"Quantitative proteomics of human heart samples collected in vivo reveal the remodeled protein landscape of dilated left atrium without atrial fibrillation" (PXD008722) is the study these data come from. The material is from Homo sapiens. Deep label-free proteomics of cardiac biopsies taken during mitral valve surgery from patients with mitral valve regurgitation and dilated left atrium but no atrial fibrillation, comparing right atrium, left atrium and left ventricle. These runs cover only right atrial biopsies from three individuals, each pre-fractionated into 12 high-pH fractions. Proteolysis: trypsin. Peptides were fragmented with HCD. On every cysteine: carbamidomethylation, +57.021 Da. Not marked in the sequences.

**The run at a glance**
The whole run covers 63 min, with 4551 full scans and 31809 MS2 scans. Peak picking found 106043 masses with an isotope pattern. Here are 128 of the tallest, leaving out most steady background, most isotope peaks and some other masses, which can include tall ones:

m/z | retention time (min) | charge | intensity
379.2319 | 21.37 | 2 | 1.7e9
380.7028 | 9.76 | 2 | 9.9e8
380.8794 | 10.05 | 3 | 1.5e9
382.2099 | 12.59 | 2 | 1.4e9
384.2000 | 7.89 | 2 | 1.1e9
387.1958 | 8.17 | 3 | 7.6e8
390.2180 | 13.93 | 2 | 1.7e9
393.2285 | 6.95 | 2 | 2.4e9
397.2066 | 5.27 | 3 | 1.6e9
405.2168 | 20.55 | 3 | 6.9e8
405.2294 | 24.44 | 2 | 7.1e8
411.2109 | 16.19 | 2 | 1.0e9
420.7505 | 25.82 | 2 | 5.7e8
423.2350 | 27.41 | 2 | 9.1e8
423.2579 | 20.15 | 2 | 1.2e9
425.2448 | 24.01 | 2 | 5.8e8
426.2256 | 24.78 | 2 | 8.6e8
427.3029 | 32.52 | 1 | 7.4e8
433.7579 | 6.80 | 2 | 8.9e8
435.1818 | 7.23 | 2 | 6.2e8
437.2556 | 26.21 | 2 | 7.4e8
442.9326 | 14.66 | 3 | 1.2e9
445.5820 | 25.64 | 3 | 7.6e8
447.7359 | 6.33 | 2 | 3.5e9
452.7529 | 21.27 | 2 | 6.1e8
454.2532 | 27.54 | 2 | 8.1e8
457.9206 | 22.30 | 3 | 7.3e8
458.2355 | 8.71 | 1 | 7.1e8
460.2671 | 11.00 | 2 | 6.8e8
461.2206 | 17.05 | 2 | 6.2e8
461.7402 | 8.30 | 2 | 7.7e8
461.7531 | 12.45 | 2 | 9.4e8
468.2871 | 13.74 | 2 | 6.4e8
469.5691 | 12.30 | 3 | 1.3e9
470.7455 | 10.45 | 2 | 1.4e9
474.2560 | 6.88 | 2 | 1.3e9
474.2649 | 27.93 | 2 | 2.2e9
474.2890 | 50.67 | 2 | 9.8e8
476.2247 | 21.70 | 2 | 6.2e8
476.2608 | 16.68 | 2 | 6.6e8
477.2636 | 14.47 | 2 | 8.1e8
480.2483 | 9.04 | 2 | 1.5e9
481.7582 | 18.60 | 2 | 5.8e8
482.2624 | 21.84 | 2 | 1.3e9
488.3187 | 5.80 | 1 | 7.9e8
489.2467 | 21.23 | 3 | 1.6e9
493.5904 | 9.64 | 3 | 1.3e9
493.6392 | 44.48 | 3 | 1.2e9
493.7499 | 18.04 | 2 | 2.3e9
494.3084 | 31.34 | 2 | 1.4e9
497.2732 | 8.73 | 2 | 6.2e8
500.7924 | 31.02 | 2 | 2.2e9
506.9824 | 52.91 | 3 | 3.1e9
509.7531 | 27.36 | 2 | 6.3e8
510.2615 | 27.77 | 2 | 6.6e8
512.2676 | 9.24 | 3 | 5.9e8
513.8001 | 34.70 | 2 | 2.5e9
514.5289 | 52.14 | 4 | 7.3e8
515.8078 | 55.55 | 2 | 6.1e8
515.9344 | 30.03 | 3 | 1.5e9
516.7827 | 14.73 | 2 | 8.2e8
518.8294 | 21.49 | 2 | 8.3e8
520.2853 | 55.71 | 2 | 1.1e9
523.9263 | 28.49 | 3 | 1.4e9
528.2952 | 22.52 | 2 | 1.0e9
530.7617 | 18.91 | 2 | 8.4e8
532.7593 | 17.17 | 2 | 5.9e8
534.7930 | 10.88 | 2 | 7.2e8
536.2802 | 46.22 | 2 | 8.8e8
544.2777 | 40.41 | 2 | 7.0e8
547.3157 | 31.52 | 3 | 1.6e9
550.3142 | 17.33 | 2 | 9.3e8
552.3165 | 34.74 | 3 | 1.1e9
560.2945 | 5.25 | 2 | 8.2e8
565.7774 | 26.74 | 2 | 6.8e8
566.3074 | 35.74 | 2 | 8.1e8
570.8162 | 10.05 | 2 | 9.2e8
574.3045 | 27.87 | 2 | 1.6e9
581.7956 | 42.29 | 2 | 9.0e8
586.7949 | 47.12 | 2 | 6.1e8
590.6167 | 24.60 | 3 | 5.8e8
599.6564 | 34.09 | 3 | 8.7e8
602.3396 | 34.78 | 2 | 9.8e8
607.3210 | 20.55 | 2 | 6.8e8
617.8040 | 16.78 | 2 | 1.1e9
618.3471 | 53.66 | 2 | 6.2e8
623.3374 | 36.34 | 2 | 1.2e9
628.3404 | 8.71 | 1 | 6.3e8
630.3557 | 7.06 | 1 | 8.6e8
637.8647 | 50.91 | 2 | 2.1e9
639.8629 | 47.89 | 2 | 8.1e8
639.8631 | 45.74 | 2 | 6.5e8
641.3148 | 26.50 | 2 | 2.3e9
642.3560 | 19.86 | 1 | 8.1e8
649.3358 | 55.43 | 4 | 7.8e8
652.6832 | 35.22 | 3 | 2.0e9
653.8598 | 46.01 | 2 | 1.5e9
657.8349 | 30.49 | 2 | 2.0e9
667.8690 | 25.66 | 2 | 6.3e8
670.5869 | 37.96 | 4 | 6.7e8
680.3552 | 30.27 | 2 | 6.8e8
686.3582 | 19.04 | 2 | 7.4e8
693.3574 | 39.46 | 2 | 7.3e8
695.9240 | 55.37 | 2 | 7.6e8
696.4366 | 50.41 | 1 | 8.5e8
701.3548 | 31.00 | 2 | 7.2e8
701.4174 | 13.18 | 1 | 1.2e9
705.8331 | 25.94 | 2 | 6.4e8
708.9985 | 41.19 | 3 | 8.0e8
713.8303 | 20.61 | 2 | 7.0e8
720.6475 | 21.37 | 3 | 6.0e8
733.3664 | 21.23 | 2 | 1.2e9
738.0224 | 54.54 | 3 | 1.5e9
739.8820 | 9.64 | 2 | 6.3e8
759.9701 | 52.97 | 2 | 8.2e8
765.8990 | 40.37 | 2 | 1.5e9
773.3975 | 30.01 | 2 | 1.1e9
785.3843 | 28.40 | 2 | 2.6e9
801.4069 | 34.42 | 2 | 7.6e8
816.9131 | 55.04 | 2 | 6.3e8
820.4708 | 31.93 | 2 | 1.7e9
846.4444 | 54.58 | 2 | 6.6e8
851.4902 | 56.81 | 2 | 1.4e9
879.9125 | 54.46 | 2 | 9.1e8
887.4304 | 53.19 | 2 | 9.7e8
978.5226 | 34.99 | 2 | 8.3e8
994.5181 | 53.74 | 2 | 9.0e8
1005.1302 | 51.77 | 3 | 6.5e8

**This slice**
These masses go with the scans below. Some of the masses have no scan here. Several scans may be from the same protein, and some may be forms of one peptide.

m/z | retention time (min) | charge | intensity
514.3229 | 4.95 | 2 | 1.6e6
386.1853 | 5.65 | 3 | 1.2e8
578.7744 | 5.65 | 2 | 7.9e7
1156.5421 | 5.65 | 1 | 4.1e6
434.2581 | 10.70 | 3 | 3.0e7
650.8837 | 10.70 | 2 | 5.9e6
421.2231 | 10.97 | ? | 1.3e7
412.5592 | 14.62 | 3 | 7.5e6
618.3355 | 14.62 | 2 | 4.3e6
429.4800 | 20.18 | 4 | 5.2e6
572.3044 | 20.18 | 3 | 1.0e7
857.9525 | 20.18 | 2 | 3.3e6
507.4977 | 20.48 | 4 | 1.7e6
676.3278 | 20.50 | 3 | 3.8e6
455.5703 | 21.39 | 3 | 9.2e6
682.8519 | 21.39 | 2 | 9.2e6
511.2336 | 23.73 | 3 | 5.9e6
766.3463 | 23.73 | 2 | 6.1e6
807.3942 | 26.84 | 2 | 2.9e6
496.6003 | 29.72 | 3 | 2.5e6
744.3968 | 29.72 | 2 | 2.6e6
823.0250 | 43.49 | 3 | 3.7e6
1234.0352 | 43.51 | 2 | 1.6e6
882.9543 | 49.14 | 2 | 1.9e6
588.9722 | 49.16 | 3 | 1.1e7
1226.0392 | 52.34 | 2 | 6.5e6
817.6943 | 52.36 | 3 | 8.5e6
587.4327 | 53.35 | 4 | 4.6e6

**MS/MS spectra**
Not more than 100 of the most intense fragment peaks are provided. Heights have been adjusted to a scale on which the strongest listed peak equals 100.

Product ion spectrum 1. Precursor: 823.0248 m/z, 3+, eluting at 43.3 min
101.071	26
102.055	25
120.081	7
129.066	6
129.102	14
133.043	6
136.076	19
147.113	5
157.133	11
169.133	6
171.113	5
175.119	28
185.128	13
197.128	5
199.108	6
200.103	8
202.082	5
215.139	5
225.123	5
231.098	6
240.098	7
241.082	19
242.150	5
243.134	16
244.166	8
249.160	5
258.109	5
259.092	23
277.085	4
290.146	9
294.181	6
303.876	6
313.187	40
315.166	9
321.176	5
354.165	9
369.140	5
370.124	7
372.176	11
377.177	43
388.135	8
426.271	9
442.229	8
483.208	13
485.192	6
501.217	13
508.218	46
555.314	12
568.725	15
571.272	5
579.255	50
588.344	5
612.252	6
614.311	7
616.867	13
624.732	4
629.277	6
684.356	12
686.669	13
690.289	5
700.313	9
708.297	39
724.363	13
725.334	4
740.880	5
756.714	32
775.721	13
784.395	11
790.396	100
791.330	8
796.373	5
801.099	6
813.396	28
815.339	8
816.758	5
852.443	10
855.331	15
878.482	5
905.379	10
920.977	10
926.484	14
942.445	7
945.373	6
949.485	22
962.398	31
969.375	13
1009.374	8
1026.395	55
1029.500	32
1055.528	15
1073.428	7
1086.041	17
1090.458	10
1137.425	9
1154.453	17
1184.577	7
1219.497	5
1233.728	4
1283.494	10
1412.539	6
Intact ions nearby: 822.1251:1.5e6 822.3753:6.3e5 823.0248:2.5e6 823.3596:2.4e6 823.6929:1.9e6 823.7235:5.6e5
Annotated peaks: immonium Q (101.07), immonium E (102.06), a2 (157.13), y1 (175.12), b2 (185.13), internal AQ (200.10), internal LE-CO (215.14), internal LE-H2O (225.12), internal EE-CO (231.10), internal EQ-H2O (240.10), internal EE-H2O (241.08), internal QL (242.15), internal LE (243.13), internal EQ (258.11), internal EE (259.09), internal M(ox)E (277.09), y2 (290.15), b3 (313.19), internal LEE-H2O (354.17), internal EEE-H2O (370.12), internal LEE (372.18), y3 (377.18), internal EEE (388.14), b4 (426.27), internal AQLE (442.23), y8(2+) (485.19), internal LEEE (501.22), y4 (508.22), b5 (555.31), y10-H2O(2+) (568.73), y5 (579.26), b6 (684.36), y6-H2O (690.29), y6 (708.30), y7-CH4SO (791.33), b7-NH3 (796.37), b7 (813.40), y7 (855.33), y8-CH4SO (905.38), b8 (926.48), y9-CH4SO (962.40), y8 (969.38), y9-NH3 (1009.37), y9 (1026.40), b9 (1055.53), y10-CH4SO (1090.46), y10-NH3 (1137.43), y10 (1154.45), b10 (1184.58), y11-CH4SO (1219.50), y11 (1283.49), y12 (1412.54)
Candidate: IAQLEEELEEEQGNM(ox)EAMSDR (very high)
Protein: Myosin-11 (MYH11, P35749)

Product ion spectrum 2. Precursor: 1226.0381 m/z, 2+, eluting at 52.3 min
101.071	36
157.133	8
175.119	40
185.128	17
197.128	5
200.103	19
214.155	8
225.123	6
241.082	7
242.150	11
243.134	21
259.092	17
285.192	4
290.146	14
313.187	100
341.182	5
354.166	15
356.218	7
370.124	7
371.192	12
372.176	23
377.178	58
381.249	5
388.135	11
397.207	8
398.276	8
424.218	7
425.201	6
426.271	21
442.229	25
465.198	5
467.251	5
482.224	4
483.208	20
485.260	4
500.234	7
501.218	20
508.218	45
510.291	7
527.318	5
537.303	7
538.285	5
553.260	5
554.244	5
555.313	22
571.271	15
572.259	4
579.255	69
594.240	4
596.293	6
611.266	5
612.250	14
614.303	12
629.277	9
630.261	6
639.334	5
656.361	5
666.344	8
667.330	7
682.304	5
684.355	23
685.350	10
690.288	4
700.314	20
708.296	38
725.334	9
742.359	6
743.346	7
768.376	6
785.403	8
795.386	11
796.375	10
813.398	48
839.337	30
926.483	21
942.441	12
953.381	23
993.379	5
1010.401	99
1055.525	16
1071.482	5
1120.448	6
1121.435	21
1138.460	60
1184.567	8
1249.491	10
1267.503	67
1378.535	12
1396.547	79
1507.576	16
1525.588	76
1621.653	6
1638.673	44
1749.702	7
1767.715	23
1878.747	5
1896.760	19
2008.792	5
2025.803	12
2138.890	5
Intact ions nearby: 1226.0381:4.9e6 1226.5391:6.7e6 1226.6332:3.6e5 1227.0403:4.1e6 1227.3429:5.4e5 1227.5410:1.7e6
Against scan 1, this peptide measures about 15.99 Da lighter. Shared peaks include that scan's b9, b10, y1, y2, y3, y4, y5 and y6. Shifted by that mass: that scan's y7 to 839.34, y8 to 953.38, y9 to 1010.40, y10 to 1138.46, y11 to 1267.50.
Annotated peaks: immonium Q (101.07), a2 (157.13), y1 (175.12), b2 (185.13), internal AQ (200.10), internal QL-CO (214.16), internal LE-H2O (225.12), internal EE-H2O (241.08), internal QL (242.15), internal LE (243.13), internal EE (259.09), a3 (285.19), y2 (290.15), b3 (313.19), internal LEE-H2O (354.17), internal EEE-H2O (370.12), internal QLE (371.19), internal LEE (372.18), y3 (377.18), internal EEE (388.14), a4 (398.28), b4 (426.27), internal AQLE (442.23), internal QLEE (500.23), internal LEEE (501.22), y4 (508.22), a5 (527.32), b5-H2O (537.30), b5-NH3 (538.29), b5 (555.31), y5 (579.26), a6 (656.36), b6-H2O (666.34), b6-NH3 (667.33), b6 (684.36), y6-H2O (690.29), y6 (708.30), a7 (785.40), b7-H2O (795.39), b7-NH3 (796.38), b7 (813.40), y7 (839.34), b8 (926.48), y8 (953.38), y9-NH3 (993.38), y9 (1010.40), b9 (1055.53), y10-H2O (1120.45), y10-NH3 (1121.44), y10 (1138.46), b10 (1184.57), y11-H2O (1249.49), y11 (1267.50), y12-H2O (1378.54), y12 (1396.55), y13-H2O (1507.58), y13 (1525.59), y14-NH3 (1621.65), y14 (1638.67), y15-H2O (1749.70), y15 (1767.72), y16-H2O (1878.75), y16 (1896.76), y17 (2025.80), y18 (2138.89)
Candidate: IAQLEEELEEEQGNMEAMSDR (very high)
Protein: Myosin-11 (MYH11, P35749)

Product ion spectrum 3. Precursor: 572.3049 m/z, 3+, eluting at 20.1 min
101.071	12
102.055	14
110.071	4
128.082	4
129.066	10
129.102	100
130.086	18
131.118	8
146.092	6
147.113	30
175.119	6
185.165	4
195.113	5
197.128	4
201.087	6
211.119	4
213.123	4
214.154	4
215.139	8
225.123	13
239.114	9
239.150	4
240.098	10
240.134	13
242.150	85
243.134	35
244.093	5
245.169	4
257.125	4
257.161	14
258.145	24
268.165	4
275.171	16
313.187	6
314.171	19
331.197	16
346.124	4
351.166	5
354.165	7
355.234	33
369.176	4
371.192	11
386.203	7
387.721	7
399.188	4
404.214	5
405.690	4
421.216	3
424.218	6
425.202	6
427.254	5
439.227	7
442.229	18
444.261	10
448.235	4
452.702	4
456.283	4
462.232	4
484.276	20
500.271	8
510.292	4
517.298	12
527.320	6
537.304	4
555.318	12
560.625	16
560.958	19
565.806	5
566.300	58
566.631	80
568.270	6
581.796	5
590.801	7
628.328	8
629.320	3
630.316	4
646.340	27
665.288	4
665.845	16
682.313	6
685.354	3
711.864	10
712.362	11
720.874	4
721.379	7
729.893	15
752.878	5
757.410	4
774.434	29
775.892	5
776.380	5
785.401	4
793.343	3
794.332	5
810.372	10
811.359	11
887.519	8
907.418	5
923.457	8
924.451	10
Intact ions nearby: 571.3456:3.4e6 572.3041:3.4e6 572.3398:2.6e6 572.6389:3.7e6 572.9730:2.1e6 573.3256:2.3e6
Annotated peaks: a1 (101.07), immonium E (102.06), y1-H2O (129.10), y1-NH3 (130.09), y1 (147.11), internal AE (201.09), internal EL-CO (215.14), internal EL-H2O (225.12), b2-H2O (239.11), b2-NH3 (240.10), internal EL (243.13), internal EN (244.09), b2 (257.13), y2-H2O (257.16), y2-NH3 (258.15), y2 (275.17), internal LEQ (371.19), y3-H2O (386.20), y6(2+) (387.72), y3 (404.21), b7-H2O(2+) (405.69), b4-NH3 (439.23), y7(2+) (444.26), b8-H2O(2+) (462.23), y4-NH3 (500.27), y4 (517.30), y9(2+) (565.81), prec-H2O(3+) (566.30), prec-NH3(3+) (566.63), b5-NH3 (568.27), b10-H2O(2+) (590.80), y5-H2O (628.33), y5 (646.34), y11(2+) (665.85), b6-NH3 (682.31), b12-H2O(2+) (711.86), b12-NH3(2+) (712.36), b12(2+) (720.87), y12-NH3(2+) (721.38), y12(2+) (729.89), y6-NH3 (757.41), y6 (774.43), b13-H2O(2+) (775.89), b13-NH3(2+) (776.38), y13-NH3(2+) (785.40), b7-H2O (810.37), b7-NH3 (811.36), y7 (887.52), b8-H2O (923.46)
Candidate: QQKAENELKELEQK (very high)
Protein: Myosin-11 (MYH11, P35749)

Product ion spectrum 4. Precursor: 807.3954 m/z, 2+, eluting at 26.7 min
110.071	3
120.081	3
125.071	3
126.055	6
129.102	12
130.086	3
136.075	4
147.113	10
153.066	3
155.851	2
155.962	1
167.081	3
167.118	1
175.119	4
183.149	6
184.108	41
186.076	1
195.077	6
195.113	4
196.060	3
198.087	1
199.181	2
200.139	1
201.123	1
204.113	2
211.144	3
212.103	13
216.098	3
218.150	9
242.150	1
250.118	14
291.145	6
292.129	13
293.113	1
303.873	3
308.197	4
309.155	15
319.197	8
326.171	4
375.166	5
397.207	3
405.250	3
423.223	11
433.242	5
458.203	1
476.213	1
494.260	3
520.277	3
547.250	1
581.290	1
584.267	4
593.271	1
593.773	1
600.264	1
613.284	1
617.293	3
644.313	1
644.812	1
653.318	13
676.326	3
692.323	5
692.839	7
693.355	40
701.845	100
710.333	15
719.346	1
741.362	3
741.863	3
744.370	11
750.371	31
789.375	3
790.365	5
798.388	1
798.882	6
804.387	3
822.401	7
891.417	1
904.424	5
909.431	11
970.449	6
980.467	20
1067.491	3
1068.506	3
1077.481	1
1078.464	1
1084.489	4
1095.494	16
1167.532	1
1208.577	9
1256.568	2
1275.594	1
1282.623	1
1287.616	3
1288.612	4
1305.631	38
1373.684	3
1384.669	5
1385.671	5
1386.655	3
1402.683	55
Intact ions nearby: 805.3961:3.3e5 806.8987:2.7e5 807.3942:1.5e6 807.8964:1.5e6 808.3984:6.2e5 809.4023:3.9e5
Annotated peaks: y1-H2O (129.10), y1-NH3 (130.09), immonium Y (136.08), y1 (147.11), internal PP-CO (167.12), internal PL-CO (183.15), a2 (184.11), b2-NH3 (195.08), internal PP (195.11), internal NT-H2O (198.09), y2-H2O (200.14), y2-NH3 (201.12), internal PL (211.14), b2 (212.10), internal NT (216.10), y2 (218.15), b3-H2O (291.15), b3-NH3 (292.13), internal PPL (308.20), b3 (309.16), y3 (319.20), internal PLD (326.17), internal PYN (375.17), internal PLDA (397.21), internal PPPL (405.25), internal PPLD (423.22), y4 (433.24), internal PYNT (476.21), internal PPLDA (494.26), internal PPPLD (520.28), internal PYNTA (547.25), internal PPLDAS (581.29), internal PLDASE (613.28), b6-NH3 (617.29), y12-H2O(2+) (644.31), y12-NH3(2+) (644.81), y12(2+) (653.32), y6-NH3 (676.33), y13-H2O(2+) (692.84), y6 (693.36), y13(2+) (701.85), y14-H2O(2+) (741.36), y14-NH3(2+) (741.86), y14(2+) (750.37), prec-H2O(2+) (798.39), prec-NH3(2+) (798.88), y7-H2O (804.39), y7 (822.40), y8-H2O (891.42), y8 (909.43), y9 (980.47), y10-H2O (1077.48), y10-NH3 (1078.46), y10 (1095.49), y11 (1208.58), y12-H2O (1287.62), y12-NH3 (1288.61), y12 (1305.63), y13-H2O (1384.67), y13-H2O isotope (1385.67), y13 (1402.68)
Candidate: NPPPLDASEPYNTAK (very high)
Protein: Lipoyl synthase, mitochondrial (LIAS, O43766)

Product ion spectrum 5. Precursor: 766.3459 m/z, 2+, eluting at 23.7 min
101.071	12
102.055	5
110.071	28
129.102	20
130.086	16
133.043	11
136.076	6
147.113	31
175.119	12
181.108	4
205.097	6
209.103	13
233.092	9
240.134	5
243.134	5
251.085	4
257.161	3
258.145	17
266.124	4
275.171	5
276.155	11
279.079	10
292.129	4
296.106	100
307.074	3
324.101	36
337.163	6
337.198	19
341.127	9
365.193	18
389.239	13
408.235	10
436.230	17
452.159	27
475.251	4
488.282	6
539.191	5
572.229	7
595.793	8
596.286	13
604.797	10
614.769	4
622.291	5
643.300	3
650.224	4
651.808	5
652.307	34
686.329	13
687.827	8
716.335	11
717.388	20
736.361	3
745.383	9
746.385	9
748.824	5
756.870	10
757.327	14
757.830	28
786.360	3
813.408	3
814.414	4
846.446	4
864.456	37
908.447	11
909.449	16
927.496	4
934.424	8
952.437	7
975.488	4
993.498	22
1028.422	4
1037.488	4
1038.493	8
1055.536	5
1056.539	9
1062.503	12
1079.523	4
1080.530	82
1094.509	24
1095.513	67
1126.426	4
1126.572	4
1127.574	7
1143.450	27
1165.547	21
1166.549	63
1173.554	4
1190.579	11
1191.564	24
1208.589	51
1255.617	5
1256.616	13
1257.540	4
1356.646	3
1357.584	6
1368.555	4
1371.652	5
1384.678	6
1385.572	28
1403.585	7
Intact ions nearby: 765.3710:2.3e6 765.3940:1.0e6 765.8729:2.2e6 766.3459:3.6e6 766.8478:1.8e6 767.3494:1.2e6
Annotated peaks: immonium Q (101.07), immonium E (102.06), y1-H2O (129.10), y1-NH3 (130.09), a1 (133.04), immonium Y (136.08), y1 (147.11), internal FG (205.10), internal LE (243.13), y2-H2O (258.15), y2 (276.16), internal YQ (292.13), a2 (296.11), b2 (324.10), y3 (389.24), b3 (452.16), b4 (539.19), b9(2+) (572.23), y10-H2O(2+) (595.79), y10-NH3(2+) (596.29), y10(2+) (604.80), b5-H2O (650.22), y11(2+) (686.33), y6 (717.39), prec-NH3(2+) (757.83), y7-H2O (846.45), y7 (864.46), y8-H2O (975.49), y8 (993.50), b8 (1028.42), y9 (1080.53), b9-NH3 (1126.43), b9 (1143.45), y10-H2O (1190.58), y10-NH3 (1191.56), y10 (1208.59), a11 (1357.58), b11-NH3 (1368.56), y11 (1371.65), b11 (1385.57)
Candidate: CYQSEFGRDLEK (very high)
Protein: Annexin A7 (ANXA7, P20073)

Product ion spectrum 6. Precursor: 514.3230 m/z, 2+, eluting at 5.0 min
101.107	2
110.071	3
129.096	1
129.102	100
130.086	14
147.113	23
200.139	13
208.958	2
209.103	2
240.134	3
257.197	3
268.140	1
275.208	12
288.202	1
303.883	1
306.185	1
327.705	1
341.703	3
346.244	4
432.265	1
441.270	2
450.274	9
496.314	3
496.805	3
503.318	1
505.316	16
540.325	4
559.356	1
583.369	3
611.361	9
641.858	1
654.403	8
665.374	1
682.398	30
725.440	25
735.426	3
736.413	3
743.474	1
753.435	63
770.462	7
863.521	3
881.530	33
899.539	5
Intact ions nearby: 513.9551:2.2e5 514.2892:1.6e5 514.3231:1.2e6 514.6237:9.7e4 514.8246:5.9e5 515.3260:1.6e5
Annotated peaks: immonium K (101.11), y1-H2O (129.10), y1-NH3 (130.09), y1 (147.11), internal AK (200.14), y2-H2O (257.20), b2-NH3 (268.14), y2 (275.21), b6(2+) (306.19), b7(2+) (341.70), y3 (346.24), b9-H2O(2+) (432.27), b9(2+) (441.27), prec-H2O(2+) (505.32), b5 (540.33), y6 (559.36), a6 (583.37), b6 (611.36), a7 (654.40), b7-NH3 (665.37), b7 (682.40), a8 (725.44), b8-H2O (735.43), b8-NH3 (736.41), y8 (743.47), b8 (753.44), b9-H2O (863.52), b9 (881.53)
Candidate: QRALAAAAKK (very high)
Protein: Myosin-11 (MYH11, P35749)

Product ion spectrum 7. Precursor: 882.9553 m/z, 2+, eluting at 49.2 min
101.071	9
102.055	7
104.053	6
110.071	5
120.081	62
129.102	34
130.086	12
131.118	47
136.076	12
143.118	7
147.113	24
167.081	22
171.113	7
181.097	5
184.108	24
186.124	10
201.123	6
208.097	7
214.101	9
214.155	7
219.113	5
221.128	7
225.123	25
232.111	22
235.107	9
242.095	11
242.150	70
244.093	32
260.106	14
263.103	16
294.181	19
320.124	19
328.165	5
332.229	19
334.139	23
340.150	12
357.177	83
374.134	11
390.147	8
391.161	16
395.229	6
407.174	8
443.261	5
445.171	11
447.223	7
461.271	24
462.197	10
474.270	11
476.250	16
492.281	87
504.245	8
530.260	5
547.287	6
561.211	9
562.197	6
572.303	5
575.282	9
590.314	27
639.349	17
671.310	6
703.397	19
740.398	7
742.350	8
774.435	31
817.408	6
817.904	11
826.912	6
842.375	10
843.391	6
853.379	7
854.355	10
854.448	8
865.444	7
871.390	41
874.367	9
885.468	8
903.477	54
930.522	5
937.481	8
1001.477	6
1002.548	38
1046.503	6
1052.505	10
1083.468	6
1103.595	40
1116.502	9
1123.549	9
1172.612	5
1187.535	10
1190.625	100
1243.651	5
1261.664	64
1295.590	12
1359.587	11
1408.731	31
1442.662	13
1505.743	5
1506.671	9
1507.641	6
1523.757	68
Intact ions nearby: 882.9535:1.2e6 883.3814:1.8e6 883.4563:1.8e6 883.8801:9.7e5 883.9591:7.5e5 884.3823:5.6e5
Annotated peaks: immonium Q (101.07), immonium E (102.06), immonium F (120.08), y1-H2O (129.10), y1-NH3 (130.09), y1 (147.11), internal GK (186.12), internal TV (201.12), a2 (214.16), internal FA (219.11), b2-NH3 (225.12), internal DF-CO (235.11), b2 (242.15), internal QD (244.09), internal DF (263.10), y3 (332.23), internal DFA (334.14), b3-NH3 (340.15), b3 (357.18), internal QDF (391.16), y4-H2O (443.26), y4 (461.27), internal QDFA (462.20), a4 (476.25), b4 (504.25), a5 (547.29), y5-H2O (572.30), b5 (575.28), y5 (590.31), y6 (703.40), y7 (774.44), y15-H2O(2+) (817.41), y15-NH3(2+) (817.90), y8-H2O (885.47), y8 (903.48), y9 (1002.55), y10 (1103.60), y11-H2O (1172.61), y11 (1190.63), y12-H2O (1243.65), y12 (1261.66), y13 (1408.73), y14-H2O (1505.74), y14 (1523.76)
Candidate: LQDFASTVEALEEGKK (very high)
Protein: Myosin-11 (MYH11, P35749)

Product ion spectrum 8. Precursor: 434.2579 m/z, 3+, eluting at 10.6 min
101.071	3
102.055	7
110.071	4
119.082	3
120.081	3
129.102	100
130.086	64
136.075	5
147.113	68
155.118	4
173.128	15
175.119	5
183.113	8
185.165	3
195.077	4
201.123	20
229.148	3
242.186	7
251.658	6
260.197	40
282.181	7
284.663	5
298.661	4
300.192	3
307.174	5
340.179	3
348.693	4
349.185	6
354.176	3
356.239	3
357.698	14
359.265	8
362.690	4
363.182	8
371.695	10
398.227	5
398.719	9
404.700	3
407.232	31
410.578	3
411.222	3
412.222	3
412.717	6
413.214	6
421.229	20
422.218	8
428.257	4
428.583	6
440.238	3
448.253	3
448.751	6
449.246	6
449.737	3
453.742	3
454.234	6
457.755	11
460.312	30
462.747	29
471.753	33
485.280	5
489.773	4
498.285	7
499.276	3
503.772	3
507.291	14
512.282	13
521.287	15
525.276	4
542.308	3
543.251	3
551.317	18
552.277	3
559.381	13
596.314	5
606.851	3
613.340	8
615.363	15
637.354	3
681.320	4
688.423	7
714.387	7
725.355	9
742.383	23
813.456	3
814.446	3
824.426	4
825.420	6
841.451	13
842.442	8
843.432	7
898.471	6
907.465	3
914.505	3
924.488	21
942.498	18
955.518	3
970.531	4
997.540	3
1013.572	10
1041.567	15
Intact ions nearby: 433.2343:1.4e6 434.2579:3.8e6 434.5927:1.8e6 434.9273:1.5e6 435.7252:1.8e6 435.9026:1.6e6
Annotated peaks: immonium Q (101.07), immonium E (102.06), y1-H2O (129.10), y1-NH3 (130.09), y1 (147.11), internal VT-CO (173.13), b2-NH3 (183.11), internal VT (201.12), y2-H2O (242.19), y2 (260.20), internal VTV-H2O (282.18), b5-NH3(2+) (298.66), internal VTV (300.19), b5(2+) (307.17), b3 (356.24), y3 (359.27), b6-H2O(2+) (362.69), b6-NH3(2+) (363.18), b6(2+) (371.70), y10(3+) (410.58), b7-H2O(2+) (412.22), b7-NH3(2+) (412.72), b7(2+) (421.23), prec-H2O(3+) (428.26), prec-NH3(3+) (428.58), y4 (460.31), b8-H2O(2+) (462.75), b8(2+) (471.75), b4 (485.28), b9-H2O(2+) (512.28), b9(2+) (521.29), y9-H2O(2+) (542.31), internal REQE (543.25), y9(2+) (551.32), y5 (559.38), b5-NH3 (596.31), y10-NH3(2+) (606.85), b5 (613.34), y10(2+) (615.36), y6 (688.42), a6 (714.39), b6-NH3 (725.36), b6 (742.38), a7 (813.46), b7-NH3 (824.43), b7 (841.45), a8 (914.51), b8-H2O (924.49), b8 (942.50), a9 (1013.57), b9 (1041.57)
Candidate: AKREQEVTVLK (very high)
Protein: Myosin-11 (MYH11, P35749)

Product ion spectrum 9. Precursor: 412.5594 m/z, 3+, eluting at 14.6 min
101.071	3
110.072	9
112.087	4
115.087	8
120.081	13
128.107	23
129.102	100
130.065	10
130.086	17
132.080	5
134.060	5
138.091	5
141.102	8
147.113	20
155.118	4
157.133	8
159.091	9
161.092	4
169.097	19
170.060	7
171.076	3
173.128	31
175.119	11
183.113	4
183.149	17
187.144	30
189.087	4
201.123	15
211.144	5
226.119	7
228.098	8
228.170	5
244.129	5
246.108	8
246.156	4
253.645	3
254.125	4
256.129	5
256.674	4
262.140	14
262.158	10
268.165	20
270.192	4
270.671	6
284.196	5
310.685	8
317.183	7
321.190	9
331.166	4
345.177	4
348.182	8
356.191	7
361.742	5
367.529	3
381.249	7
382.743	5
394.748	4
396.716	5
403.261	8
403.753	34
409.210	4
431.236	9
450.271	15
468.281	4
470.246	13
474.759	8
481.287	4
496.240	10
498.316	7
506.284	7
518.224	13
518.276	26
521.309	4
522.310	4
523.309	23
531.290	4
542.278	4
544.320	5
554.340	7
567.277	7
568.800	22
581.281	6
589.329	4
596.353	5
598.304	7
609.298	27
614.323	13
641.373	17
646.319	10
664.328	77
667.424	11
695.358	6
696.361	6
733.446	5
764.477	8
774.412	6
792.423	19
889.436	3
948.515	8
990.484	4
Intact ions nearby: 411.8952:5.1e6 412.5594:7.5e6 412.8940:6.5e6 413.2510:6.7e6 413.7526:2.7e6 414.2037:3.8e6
Annotated peaks: immonium F (120.08), y1-H2O (129.10), y1-NH3 (130.09), y1 (147.11), a2 (173.13), b2-H2O (183.11), b2 (201.12), internal TSG-H2O (228.10), y2-H2O (244.13), internal TSG (246.11), internal PAS (256.13), y2 (262.14), a4 (317.18), b4 (345.18), y7(2+) (396.72), y3 (409.21), y9(2+) (474.76), y4 (496.24), internal PASFD (518.22), y10(2+) (518.28), y5 (567.28), y11(2+) (568.80), y6-H2O (646.32), y6 (664.33), y7-H2O (774.41), y7 (792.42), y9 (948.52)
Candidate: VTSGVKPASFDK (very high)
Protein: Serine/threonine-protein kinase WNK1 (WNK1, Q9H4A3)

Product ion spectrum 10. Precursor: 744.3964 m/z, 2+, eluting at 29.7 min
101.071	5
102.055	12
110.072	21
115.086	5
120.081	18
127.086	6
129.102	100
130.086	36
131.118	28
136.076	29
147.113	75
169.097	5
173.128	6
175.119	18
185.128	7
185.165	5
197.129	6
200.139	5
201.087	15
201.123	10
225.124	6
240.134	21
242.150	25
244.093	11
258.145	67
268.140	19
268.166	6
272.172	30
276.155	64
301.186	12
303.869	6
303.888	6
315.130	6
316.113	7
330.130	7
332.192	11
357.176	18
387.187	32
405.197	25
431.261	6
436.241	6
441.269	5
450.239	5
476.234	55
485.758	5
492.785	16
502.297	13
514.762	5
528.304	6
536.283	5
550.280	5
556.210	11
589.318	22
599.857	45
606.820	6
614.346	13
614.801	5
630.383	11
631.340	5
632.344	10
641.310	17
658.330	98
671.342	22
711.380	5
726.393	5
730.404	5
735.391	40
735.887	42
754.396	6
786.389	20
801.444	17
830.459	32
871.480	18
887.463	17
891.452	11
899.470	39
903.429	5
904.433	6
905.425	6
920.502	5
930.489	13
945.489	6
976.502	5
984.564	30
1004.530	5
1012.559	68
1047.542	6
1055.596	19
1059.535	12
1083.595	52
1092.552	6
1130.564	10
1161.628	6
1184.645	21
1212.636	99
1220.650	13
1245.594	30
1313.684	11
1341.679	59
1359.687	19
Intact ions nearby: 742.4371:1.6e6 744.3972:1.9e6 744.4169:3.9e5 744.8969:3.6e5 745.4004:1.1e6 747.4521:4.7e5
Annotated peaks: immonium Q (101.07), immonium E (102.06), immonium F (120.08), y1-H2O (129.10), y1-NH3 (130.09), y1 (147.11), internal LA (185.13), internal AE (201.09), internal QL (242.15), internal DQ (244.09), y2-H2O (258.15), b2 (268.14), y2 (276.16), internal AEE (330.13), internal DQL (357.18), y3-H2O (387.19), y3 (405.20), b7(2+) (450.24), y4 (476.23), y5 (589.32), b10(2+) (606.82), b5-NH3 (641.31), b5 (658.33), b11(2+) (671.34), prec-H2O(2+) (735.39), prec-NH3(2+) (735.89), b6 (786.39), y7 (830.46), a7 (871.48), b7 (899.47), y8 (945.49), a8 (984.56), b8 (1012.56), a9 (1055.60), b9 (1083.60), y9 (1092.55), a10 (1184.65), b10 (1212.64), y10 (1220.65), a11 (1313.68), b11 (1341.68)
Candidate: (pyro)-QRKFDQLLAEEK (very high)
Protein: Myosin-11 (MYH11, P35749) (or a close relative)

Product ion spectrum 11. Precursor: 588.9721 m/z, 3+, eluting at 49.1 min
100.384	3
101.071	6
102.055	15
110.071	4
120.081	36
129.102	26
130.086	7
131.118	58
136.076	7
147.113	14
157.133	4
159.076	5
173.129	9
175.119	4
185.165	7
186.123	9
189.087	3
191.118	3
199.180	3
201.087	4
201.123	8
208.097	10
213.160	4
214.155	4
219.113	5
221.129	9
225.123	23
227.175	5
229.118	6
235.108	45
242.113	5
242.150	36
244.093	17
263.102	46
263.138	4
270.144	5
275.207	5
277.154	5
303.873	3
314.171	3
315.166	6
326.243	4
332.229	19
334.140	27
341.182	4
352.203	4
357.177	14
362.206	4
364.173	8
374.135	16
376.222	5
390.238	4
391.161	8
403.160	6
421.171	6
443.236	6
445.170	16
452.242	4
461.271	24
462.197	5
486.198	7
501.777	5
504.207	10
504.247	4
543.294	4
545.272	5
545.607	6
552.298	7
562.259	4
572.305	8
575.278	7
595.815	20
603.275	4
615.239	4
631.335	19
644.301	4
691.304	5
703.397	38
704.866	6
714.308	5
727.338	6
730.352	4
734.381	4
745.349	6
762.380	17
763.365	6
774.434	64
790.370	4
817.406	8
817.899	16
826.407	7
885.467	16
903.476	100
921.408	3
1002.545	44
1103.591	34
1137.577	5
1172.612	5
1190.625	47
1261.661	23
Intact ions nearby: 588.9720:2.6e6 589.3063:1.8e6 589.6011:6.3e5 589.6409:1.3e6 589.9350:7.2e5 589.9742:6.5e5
The same neutral mass as scan 7, in a different charge state and at about the same time. Shared peaks include scan 7's y4, y6, y7, y8, y9, y10, y11 and y12.
Annotated peaks: immonium Q (101.07), immonium E (102.06), immonium F (120.08), y1-H2O (129.10), y1-NH3 (130.09), y1 (147.11), internal AS (159.08), internal TV-CO (173.13), internal GK (186.12), internal ST (189.09), internal FA-CO (191.12), internal EA (201.09), internal TV (201.12), a2 (214.16), internal FA (219.11), b2-NH3 (225.12), internal VE (229.12), internal DF-CO (235.11), b2 (242.15), internal QD (244.09), internal DF (263.10), y2 (275.21), internal EAL (314.17), internal EGK (315.17), y3 (332.23), internal DFA (334.14), y6(2+) (352.20), b3 (357.18), internal QDF (391.16), internal DFAS (421.17), y8-H2O(2+) (443.24), y8(2+) (452.24), y4 (461.27), internal QDFA (462.20), y9(2+) (501.78), b4 (504.25), y10-H2O(2+) (543.29), y10(2+) (552.30), y5-H2O (572.31), b5 (575.28), y11(2+) (595.82), y12(2+) (631.34), b6-H2O (644.30), y6 (703.40), y13(2+) (704.87), b7-H2O (745.35), y14(2+) (762.38), b7 (763.37), y7 (774.43), y15-H2O(2+) (817.41), y15-NH3(2+) (817.90), y15(2+) (826.41), y8-H2O (885.47), y8 (903.48), y9 (1002.55), y10 (1103.59), y11-H2O (1172.61), y11 (1190.63), y12 (1261.66)
Candidate: LQDFASTVEALEEGKK (very high)
Protein: Myosin-11 (MYH11, P35749)

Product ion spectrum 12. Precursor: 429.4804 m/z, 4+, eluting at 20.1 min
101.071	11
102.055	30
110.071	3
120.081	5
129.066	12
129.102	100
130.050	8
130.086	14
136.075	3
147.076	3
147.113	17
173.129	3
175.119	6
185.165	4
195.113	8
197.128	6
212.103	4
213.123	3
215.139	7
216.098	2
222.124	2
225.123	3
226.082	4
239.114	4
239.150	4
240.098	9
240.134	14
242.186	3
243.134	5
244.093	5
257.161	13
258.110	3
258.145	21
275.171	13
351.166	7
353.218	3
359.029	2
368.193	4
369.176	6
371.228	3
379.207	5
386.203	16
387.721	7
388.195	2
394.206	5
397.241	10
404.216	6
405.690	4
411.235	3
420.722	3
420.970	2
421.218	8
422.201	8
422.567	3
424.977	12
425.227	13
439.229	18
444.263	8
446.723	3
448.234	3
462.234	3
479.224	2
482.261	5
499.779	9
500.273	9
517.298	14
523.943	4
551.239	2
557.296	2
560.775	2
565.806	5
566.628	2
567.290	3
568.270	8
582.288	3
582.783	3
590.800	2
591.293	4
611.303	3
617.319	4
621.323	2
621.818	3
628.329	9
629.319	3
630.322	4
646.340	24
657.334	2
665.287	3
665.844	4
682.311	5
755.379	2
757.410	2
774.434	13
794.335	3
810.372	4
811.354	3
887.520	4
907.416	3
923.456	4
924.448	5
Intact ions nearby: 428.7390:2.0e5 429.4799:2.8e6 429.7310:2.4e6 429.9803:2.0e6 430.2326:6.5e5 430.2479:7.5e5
The same neutral mass as scan 3, in a different charge state and at about the same time. The peaks in common include that scan's y4, y5, y6, y6(2+), y7, y7(2+), y9(2+) and y11(2+).
Annotated peaks: a1 (101.07), immonium E (102.06), y1-H2O (129.10), y1-NH3 (130.09), y1 (147.11), internal EL-CO (215.14), internal EN-CO (216.10), internal EL-H2O (225.12), internal EN-H2O (226.08), b2-H2O (239.11), b2-NH3 (240.10), internal LK (242.19), internal EL (243.13), internal EN (244.09), y2-H2O (257.16), internal EQ (258.11), y2-NH3 (258.15), y2 (275.17), internal ELK-H2O (353.22), b3-NH3 (368.19), internal ELK (371.23), y6-NH3(2+) (379.21), y3-H2O (386.20), y6(2+) (387.72), y3 (404.22), b7-H2O(2+) (405.69), prec-H2O(4+) (424.98), prec-NH3(4+) (425.23), b4-NH3 (439.23), y7(2+) (444.26), b8-H2O(2+) (462.23), y8-H2O(2+) (499.78), y4-NH3 (500.27), y4 (517.30), y9-NH3(2+) (557.30), y9(2+) (565.81), b5-H2O (567.29), b5-NH3 (568.27), b10-H2O(2+) (590.80), b10-NH3(2+) (591.29), y10-H2O(2+) (621.32), y10-NH3(2+) (621.82), y5-H2O (628.33), y5-NH3 (629.32), y10(2+) (630.32), y5 (646.34), y11-NH3(2+) (657.33), y11(2+) (665.84), b6-NH3 (682.31), y6-NH3 (757.41), y6 (774.43), b7-H2O (810.37), b7-NH3 (811.35), y7 (887.52), b8-H2O (923.46), b8-NH3 (924.45)
Candidate: QQKAENELKELEQK (very high)
Protein: Myosin-11 (MYH11, P35749)

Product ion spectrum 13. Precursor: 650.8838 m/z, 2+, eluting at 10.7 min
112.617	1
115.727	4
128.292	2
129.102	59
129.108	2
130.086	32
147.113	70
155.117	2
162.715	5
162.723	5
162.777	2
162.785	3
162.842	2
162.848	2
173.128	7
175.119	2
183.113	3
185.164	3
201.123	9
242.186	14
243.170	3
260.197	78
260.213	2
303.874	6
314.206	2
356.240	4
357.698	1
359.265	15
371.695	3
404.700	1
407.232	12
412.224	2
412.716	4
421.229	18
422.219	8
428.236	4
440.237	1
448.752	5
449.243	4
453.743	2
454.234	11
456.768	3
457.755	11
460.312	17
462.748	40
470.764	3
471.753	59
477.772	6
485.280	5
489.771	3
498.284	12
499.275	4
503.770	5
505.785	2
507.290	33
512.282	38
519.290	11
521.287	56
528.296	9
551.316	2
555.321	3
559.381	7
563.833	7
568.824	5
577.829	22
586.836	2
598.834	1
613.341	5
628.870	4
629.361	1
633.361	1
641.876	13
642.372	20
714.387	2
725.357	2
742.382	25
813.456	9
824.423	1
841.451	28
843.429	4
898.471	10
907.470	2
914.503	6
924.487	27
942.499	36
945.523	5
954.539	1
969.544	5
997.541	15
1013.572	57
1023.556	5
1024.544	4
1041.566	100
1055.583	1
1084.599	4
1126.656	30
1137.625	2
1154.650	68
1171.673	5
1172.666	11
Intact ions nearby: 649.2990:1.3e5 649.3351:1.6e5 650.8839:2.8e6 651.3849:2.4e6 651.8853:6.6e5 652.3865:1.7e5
The same neutral mass as scan 8, in a different charge state and at about the same time. The peaks in common include that scan's b9, b9(2+), y1, y2, y3, y4, y5 and y9(2+).
Annotated peaks: y1-H2O (129.10), y1-NH3 (130.09), y1 (147.11), internal VT-CO (173.13), b2-NH3 (183.11), internal VT (201.12), y2-H2O (242.19), y2-NH3 (243.17), y2 (260.20), internal TVL (314.21), b3 (356.24), y3 (359.27), b6(2+) (371.70), b7-H2O(2+) (412.22), b7-NH3(2+) (412.72), b7(2+) (421.23), y4 (460.31), b8-H2O(2+) (462.75), b8(2+) (471.75), b4 (485.28), b9-H2O(2+) (512.28), b9(2+) (521.29), y9(2+) (551.32), y5 (559.38), b10-H2O(2+) (568.82), b10(2+) (577.83), b5 (613.34), prec-H2O(2+) (641.88), prec-NH3(2+) (642.37), a6 (714.39), b6-NH3 (725.36), b6 (742.38), a7 (813.46), b7-NH3 (824.42), b7 (841.45), a8 (914.50), b8-H2O (924.49), b8 (942.50), y8 (945.52), a9 (1013.57), b9-H2O (1023.56), b9-NH3 (1024.54), b9 (1041.57), y9-NH3 (1084.60), a10 (1126.66), b10-NH3 (1137.63), b10 (1154.65)
Candidate: AKREQEVTVLK (high)
Protein: Myosin-11 (MYH11, P35749)

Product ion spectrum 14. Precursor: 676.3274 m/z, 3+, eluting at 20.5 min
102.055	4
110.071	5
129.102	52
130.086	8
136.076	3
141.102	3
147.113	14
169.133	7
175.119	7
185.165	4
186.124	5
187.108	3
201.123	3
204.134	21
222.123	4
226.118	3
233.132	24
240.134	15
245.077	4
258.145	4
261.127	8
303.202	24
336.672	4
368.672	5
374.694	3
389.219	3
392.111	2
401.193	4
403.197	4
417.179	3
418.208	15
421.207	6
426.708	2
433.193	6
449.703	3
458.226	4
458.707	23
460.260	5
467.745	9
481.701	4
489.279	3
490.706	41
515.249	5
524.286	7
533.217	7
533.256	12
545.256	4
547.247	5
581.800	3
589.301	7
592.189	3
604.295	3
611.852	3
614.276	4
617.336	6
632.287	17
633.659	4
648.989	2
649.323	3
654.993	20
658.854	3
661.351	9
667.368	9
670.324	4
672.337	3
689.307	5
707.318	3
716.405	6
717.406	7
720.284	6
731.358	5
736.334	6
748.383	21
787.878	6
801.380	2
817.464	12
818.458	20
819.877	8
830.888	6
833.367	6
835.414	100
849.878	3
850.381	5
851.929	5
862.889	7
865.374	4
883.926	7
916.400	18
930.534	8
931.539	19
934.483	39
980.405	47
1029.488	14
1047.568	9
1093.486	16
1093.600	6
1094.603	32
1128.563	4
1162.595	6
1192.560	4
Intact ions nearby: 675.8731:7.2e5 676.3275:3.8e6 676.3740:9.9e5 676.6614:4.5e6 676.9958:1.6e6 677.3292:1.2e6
Annotated peaks: immonium E (102.06), y1-H2O (129.10), y1-NH3 (130.09), y1 (147.11), y2-H2O (186.12), y2-NH3 (187.11), y2 (204.13), a2 (233.13), internal ED (245.08), b2 (261.13), y3 (303.20), b6(2+) (368.67), y7(2+) (374.69), b3 (389.22), internal M(ox)ED (392.11), y8(2+) (418.21), b7(2+) (433.19), internal KDDV (458.23), b4 (460.26), y9(2+) (467.75), b8-H2O(2+) (481.70), b8(2+) (490.71), y5-H2O (515.25), y10(2+) (524.29), y5 (533.26), b9(2+) (547.25), y11(2+) (581.80), b5 (589.30), prec-CH4SO(3+) (654.99), y6 (661.35), prec-H2O(3+) (670.32), b6-CH4SO (672.34), y7-NH3 (731.36), b6 (736.33), y7 (748.38), y15-CH4SO(2+) (787.88), b7-CH4SO (801.38), y15(2+) (819.88), y8 (835.41), y16-CH4SO(2+) (851.93), b15(2+) (862.89), b7 (865.37), y16(2+) (883.93), y9 (934.48), b8 (980.41), b9-CH4SO (1029.49), y10 (1047.57), b9 (1093.49), b10-CH4SO (1128.56), y11 (1162.60), b10 (1192.56)
Candidate: M(ox)LKAEM(ox)EDLVSSKDDVGK (very high)
Protein: Myosin-11 (MYH11, P35749)
Likely co-fragmented peptide: EKYLTVQNTVR, 2+, precursor 675.87. Ions: y1 (175.12), b2 (258.15), b3 (421.21), y4 (489.28), y5 (617.34), y6 (716.41), y8 (930.53), y9 (1093.60)

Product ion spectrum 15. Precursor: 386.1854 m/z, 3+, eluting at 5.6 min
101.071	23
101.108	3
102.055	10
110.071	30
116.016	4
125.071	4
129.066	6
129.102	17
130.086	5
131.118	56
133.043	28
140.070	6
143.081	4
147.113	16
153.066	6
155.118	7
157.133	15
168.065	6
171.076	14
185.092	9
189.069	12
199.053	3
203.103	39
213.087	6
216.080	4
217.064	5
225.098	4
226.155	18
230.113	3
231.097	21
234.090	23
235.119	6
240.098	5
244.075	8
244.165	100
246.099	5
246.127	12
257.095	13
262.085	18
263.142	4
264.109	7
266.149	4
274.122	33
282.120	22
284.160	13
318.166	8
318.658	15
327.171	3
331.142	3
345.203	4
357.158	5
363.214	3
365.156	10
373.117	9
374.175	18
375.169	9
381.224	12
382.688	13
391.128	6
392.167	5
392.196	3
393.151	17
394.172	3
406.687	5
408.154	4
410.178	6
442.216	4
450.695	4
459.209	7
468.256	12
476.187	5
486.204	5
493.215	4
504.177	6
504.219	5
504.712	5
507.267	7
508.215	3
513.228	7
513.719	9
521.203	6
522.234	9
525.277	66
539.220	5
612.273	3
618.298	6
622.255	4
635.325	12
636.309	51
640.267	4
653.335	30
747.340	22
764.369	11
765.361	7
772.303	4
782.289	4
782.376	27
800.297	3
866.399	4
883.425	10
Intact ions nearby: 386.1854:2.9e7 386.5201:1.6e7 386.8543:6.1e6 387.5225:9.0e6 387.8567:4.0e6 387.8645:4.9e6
Annotated peaks: immonium Q (101.07), immonium K (101.11), immonium E (102.06), immonium H (110.07), y1-H2O (129.10), y1-NH3 (130.09), immonium C(cam) (133.04), y1 (147.11), internal TE-CO (203.10), internal TE-H2O (213.09), internal SH (225.10), y2-H2O (226.16), internal TE (231.10), internal CT-CO (234.09), internal HP (235.12), internal CT-H2O (244.08), y2 (244.17), a2 (246.13), internal CT (262.09), y5(2+) (263.14), internal GSH-H2O (264.11), b2 (274.12), internal GSH (282.12), y6-H2O(2+) (318.17), y6-NH3(2+) (318.66), y6(2+) (327.17), b3-H2O (357.16), y3-H2O (363.21), internal CTE-H2O (373.12), b3 (375.17), y3 (381.22), y7-H2O(2+) (382.69), internal CTE (391.13), internal QGSH (410.18), y8(2+) (442.22), y4 (468.26), b4-H2O (486.20), y5-H2O (507.27), y9-H2O(2+) (513.23), y9-NH3(2+) (513.72), y9(2+) (522.23), y5 (525.28), y6-H2O (635.33), y6-NH3 (636.31), y6 (653.34), y7-H2O (764.37), y7 (782.38), y8-NH3 (866.40), y8 (883.43)
Candidate: LCTEQGSHPK (very high)
Protein: Myosin-11 (MYH11, P35749)

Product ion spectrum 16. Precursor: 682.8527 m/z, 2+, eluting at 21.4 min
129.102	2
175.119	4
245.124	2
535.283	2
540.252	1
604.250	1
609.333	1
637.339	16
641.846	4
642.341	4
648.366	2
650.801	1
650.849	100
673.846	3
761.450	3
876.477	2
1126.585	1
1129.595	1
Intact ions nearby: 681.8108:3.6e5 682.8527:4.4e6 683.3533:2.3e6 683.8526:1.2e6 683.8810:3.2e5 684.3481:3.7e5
Annotated peaks: y1 (175.12), y2-NH3 (245.12), y5 (535.28), b5-CH4SO (540.25), b5 (604.25), y11(2+) (609.33), y6 (648.37), prec-CH4SO(2+) (650.85), prec-H2O(2+) (673.85), y7 (761.45), y8 (876.48), b11-CH4SO (1126.59), y10-NH3 (1129.60)
Candidate: M(ox)ANRDLLSSVSR (high)
Protein: Annexin A7 (ANXA7, P20073)

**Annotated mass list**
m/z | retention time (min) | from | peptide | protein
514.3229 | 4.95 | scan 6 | QRALAAAAKK | MYH11
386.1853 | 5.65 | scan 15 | LCTEQGSHPK | MYH11
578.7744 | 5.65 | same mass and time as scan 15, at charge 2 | LCTEQGSHPK | MYH11
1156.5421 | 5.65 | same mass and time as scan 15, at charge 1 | LCTEQGSHPK | MYH11
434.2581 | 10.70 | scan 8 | AKREQEVTVLK | MYH11
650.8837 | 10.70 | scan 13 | AKREQEVTVLK | MYH11
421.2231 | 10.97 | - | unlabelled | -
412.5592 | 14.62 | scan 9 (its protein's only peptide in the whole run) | VTSGVKPASFDK | WNK1 (rests on one peptide)
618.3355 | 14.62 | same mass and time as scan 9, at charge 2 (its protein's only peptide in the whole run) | VTSGVKPASFDK | WNK1 (rests on one peptide)
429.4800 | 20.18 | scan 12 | QQKAENELKELEQK | MYH11
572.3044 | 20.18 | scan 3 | QQKAENELKELEQK | MYH11
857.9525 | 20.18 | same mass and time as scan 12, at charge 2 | QQKAENELKELEQK | MYH11
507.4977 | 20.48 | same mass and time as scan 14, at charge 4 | M(ox)LKAEM(ox)EDLVSSKDDVGK | MYH11
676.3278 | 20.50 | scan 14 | M(ox)LKAEM(ox)EDLVSSKDDVGK | MYH11
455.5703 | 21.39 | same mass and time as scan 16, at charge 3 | M(ox)ANRDLLSSVSR | ANXA7
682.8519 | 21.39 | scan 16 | M(ox)ANRDLLSSVSR | ANXA7
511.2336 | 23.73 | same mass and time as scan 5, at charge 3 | CYQSEFGRDLEK | ANXA7
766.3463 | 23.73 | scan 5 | CYQSEFGRDLEK | ANXA7
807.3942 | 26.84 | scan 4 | NPPPLDASEPYNTAK | LIAS
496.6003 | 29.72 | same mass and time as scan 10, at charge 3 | (pyro)-QRKFDQLLAEEK | MYH11 (or a close relative)
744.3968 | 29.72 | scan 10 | (pyro)-QRKFDQLLAEEK | MYH11 (or a close relative)
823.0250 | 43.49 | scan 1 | IAQLEEELEEEQGNM(ox)EAMSDR | MYH11
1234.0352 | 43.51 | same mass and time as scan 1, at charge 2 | IAQLEEELEEEQGNM(ox)EAMSDR | MYH11
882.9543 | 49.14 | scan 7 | LQDFASTVEALEEGKK | MYH11
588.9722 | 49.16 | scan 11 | LQDFASTVEALEEGKK | MYH11
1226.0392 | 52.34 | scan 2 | IAQLEEELEEEQGNMEAMSDR | MYH11
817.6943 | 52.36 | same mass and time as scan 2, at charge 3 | IAQLEEELEEEQGNMEAMSDR | MYH11
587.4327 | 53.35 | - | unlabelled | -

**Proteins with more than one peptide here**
- Scans 1, 2, 3, 6, 7, 8, 10, 11, 12, 13, 14 and 15: 8 peptides of Myosin-11 (MYH11, P35749). These scans cover residues 553-562, 868-881, 1170-1180, 1380-1395, 1450-1461, 1508-1525, 1611-1620 and 1738-1758 of its 1972 residues. 1 of the peptides could also come from a close relative.
- Scans 5 and 16: 2 peptides of Annexin A7 (ANXA7, P20073). These scans cover residues 298-309 and 386-397 of its 488 residues.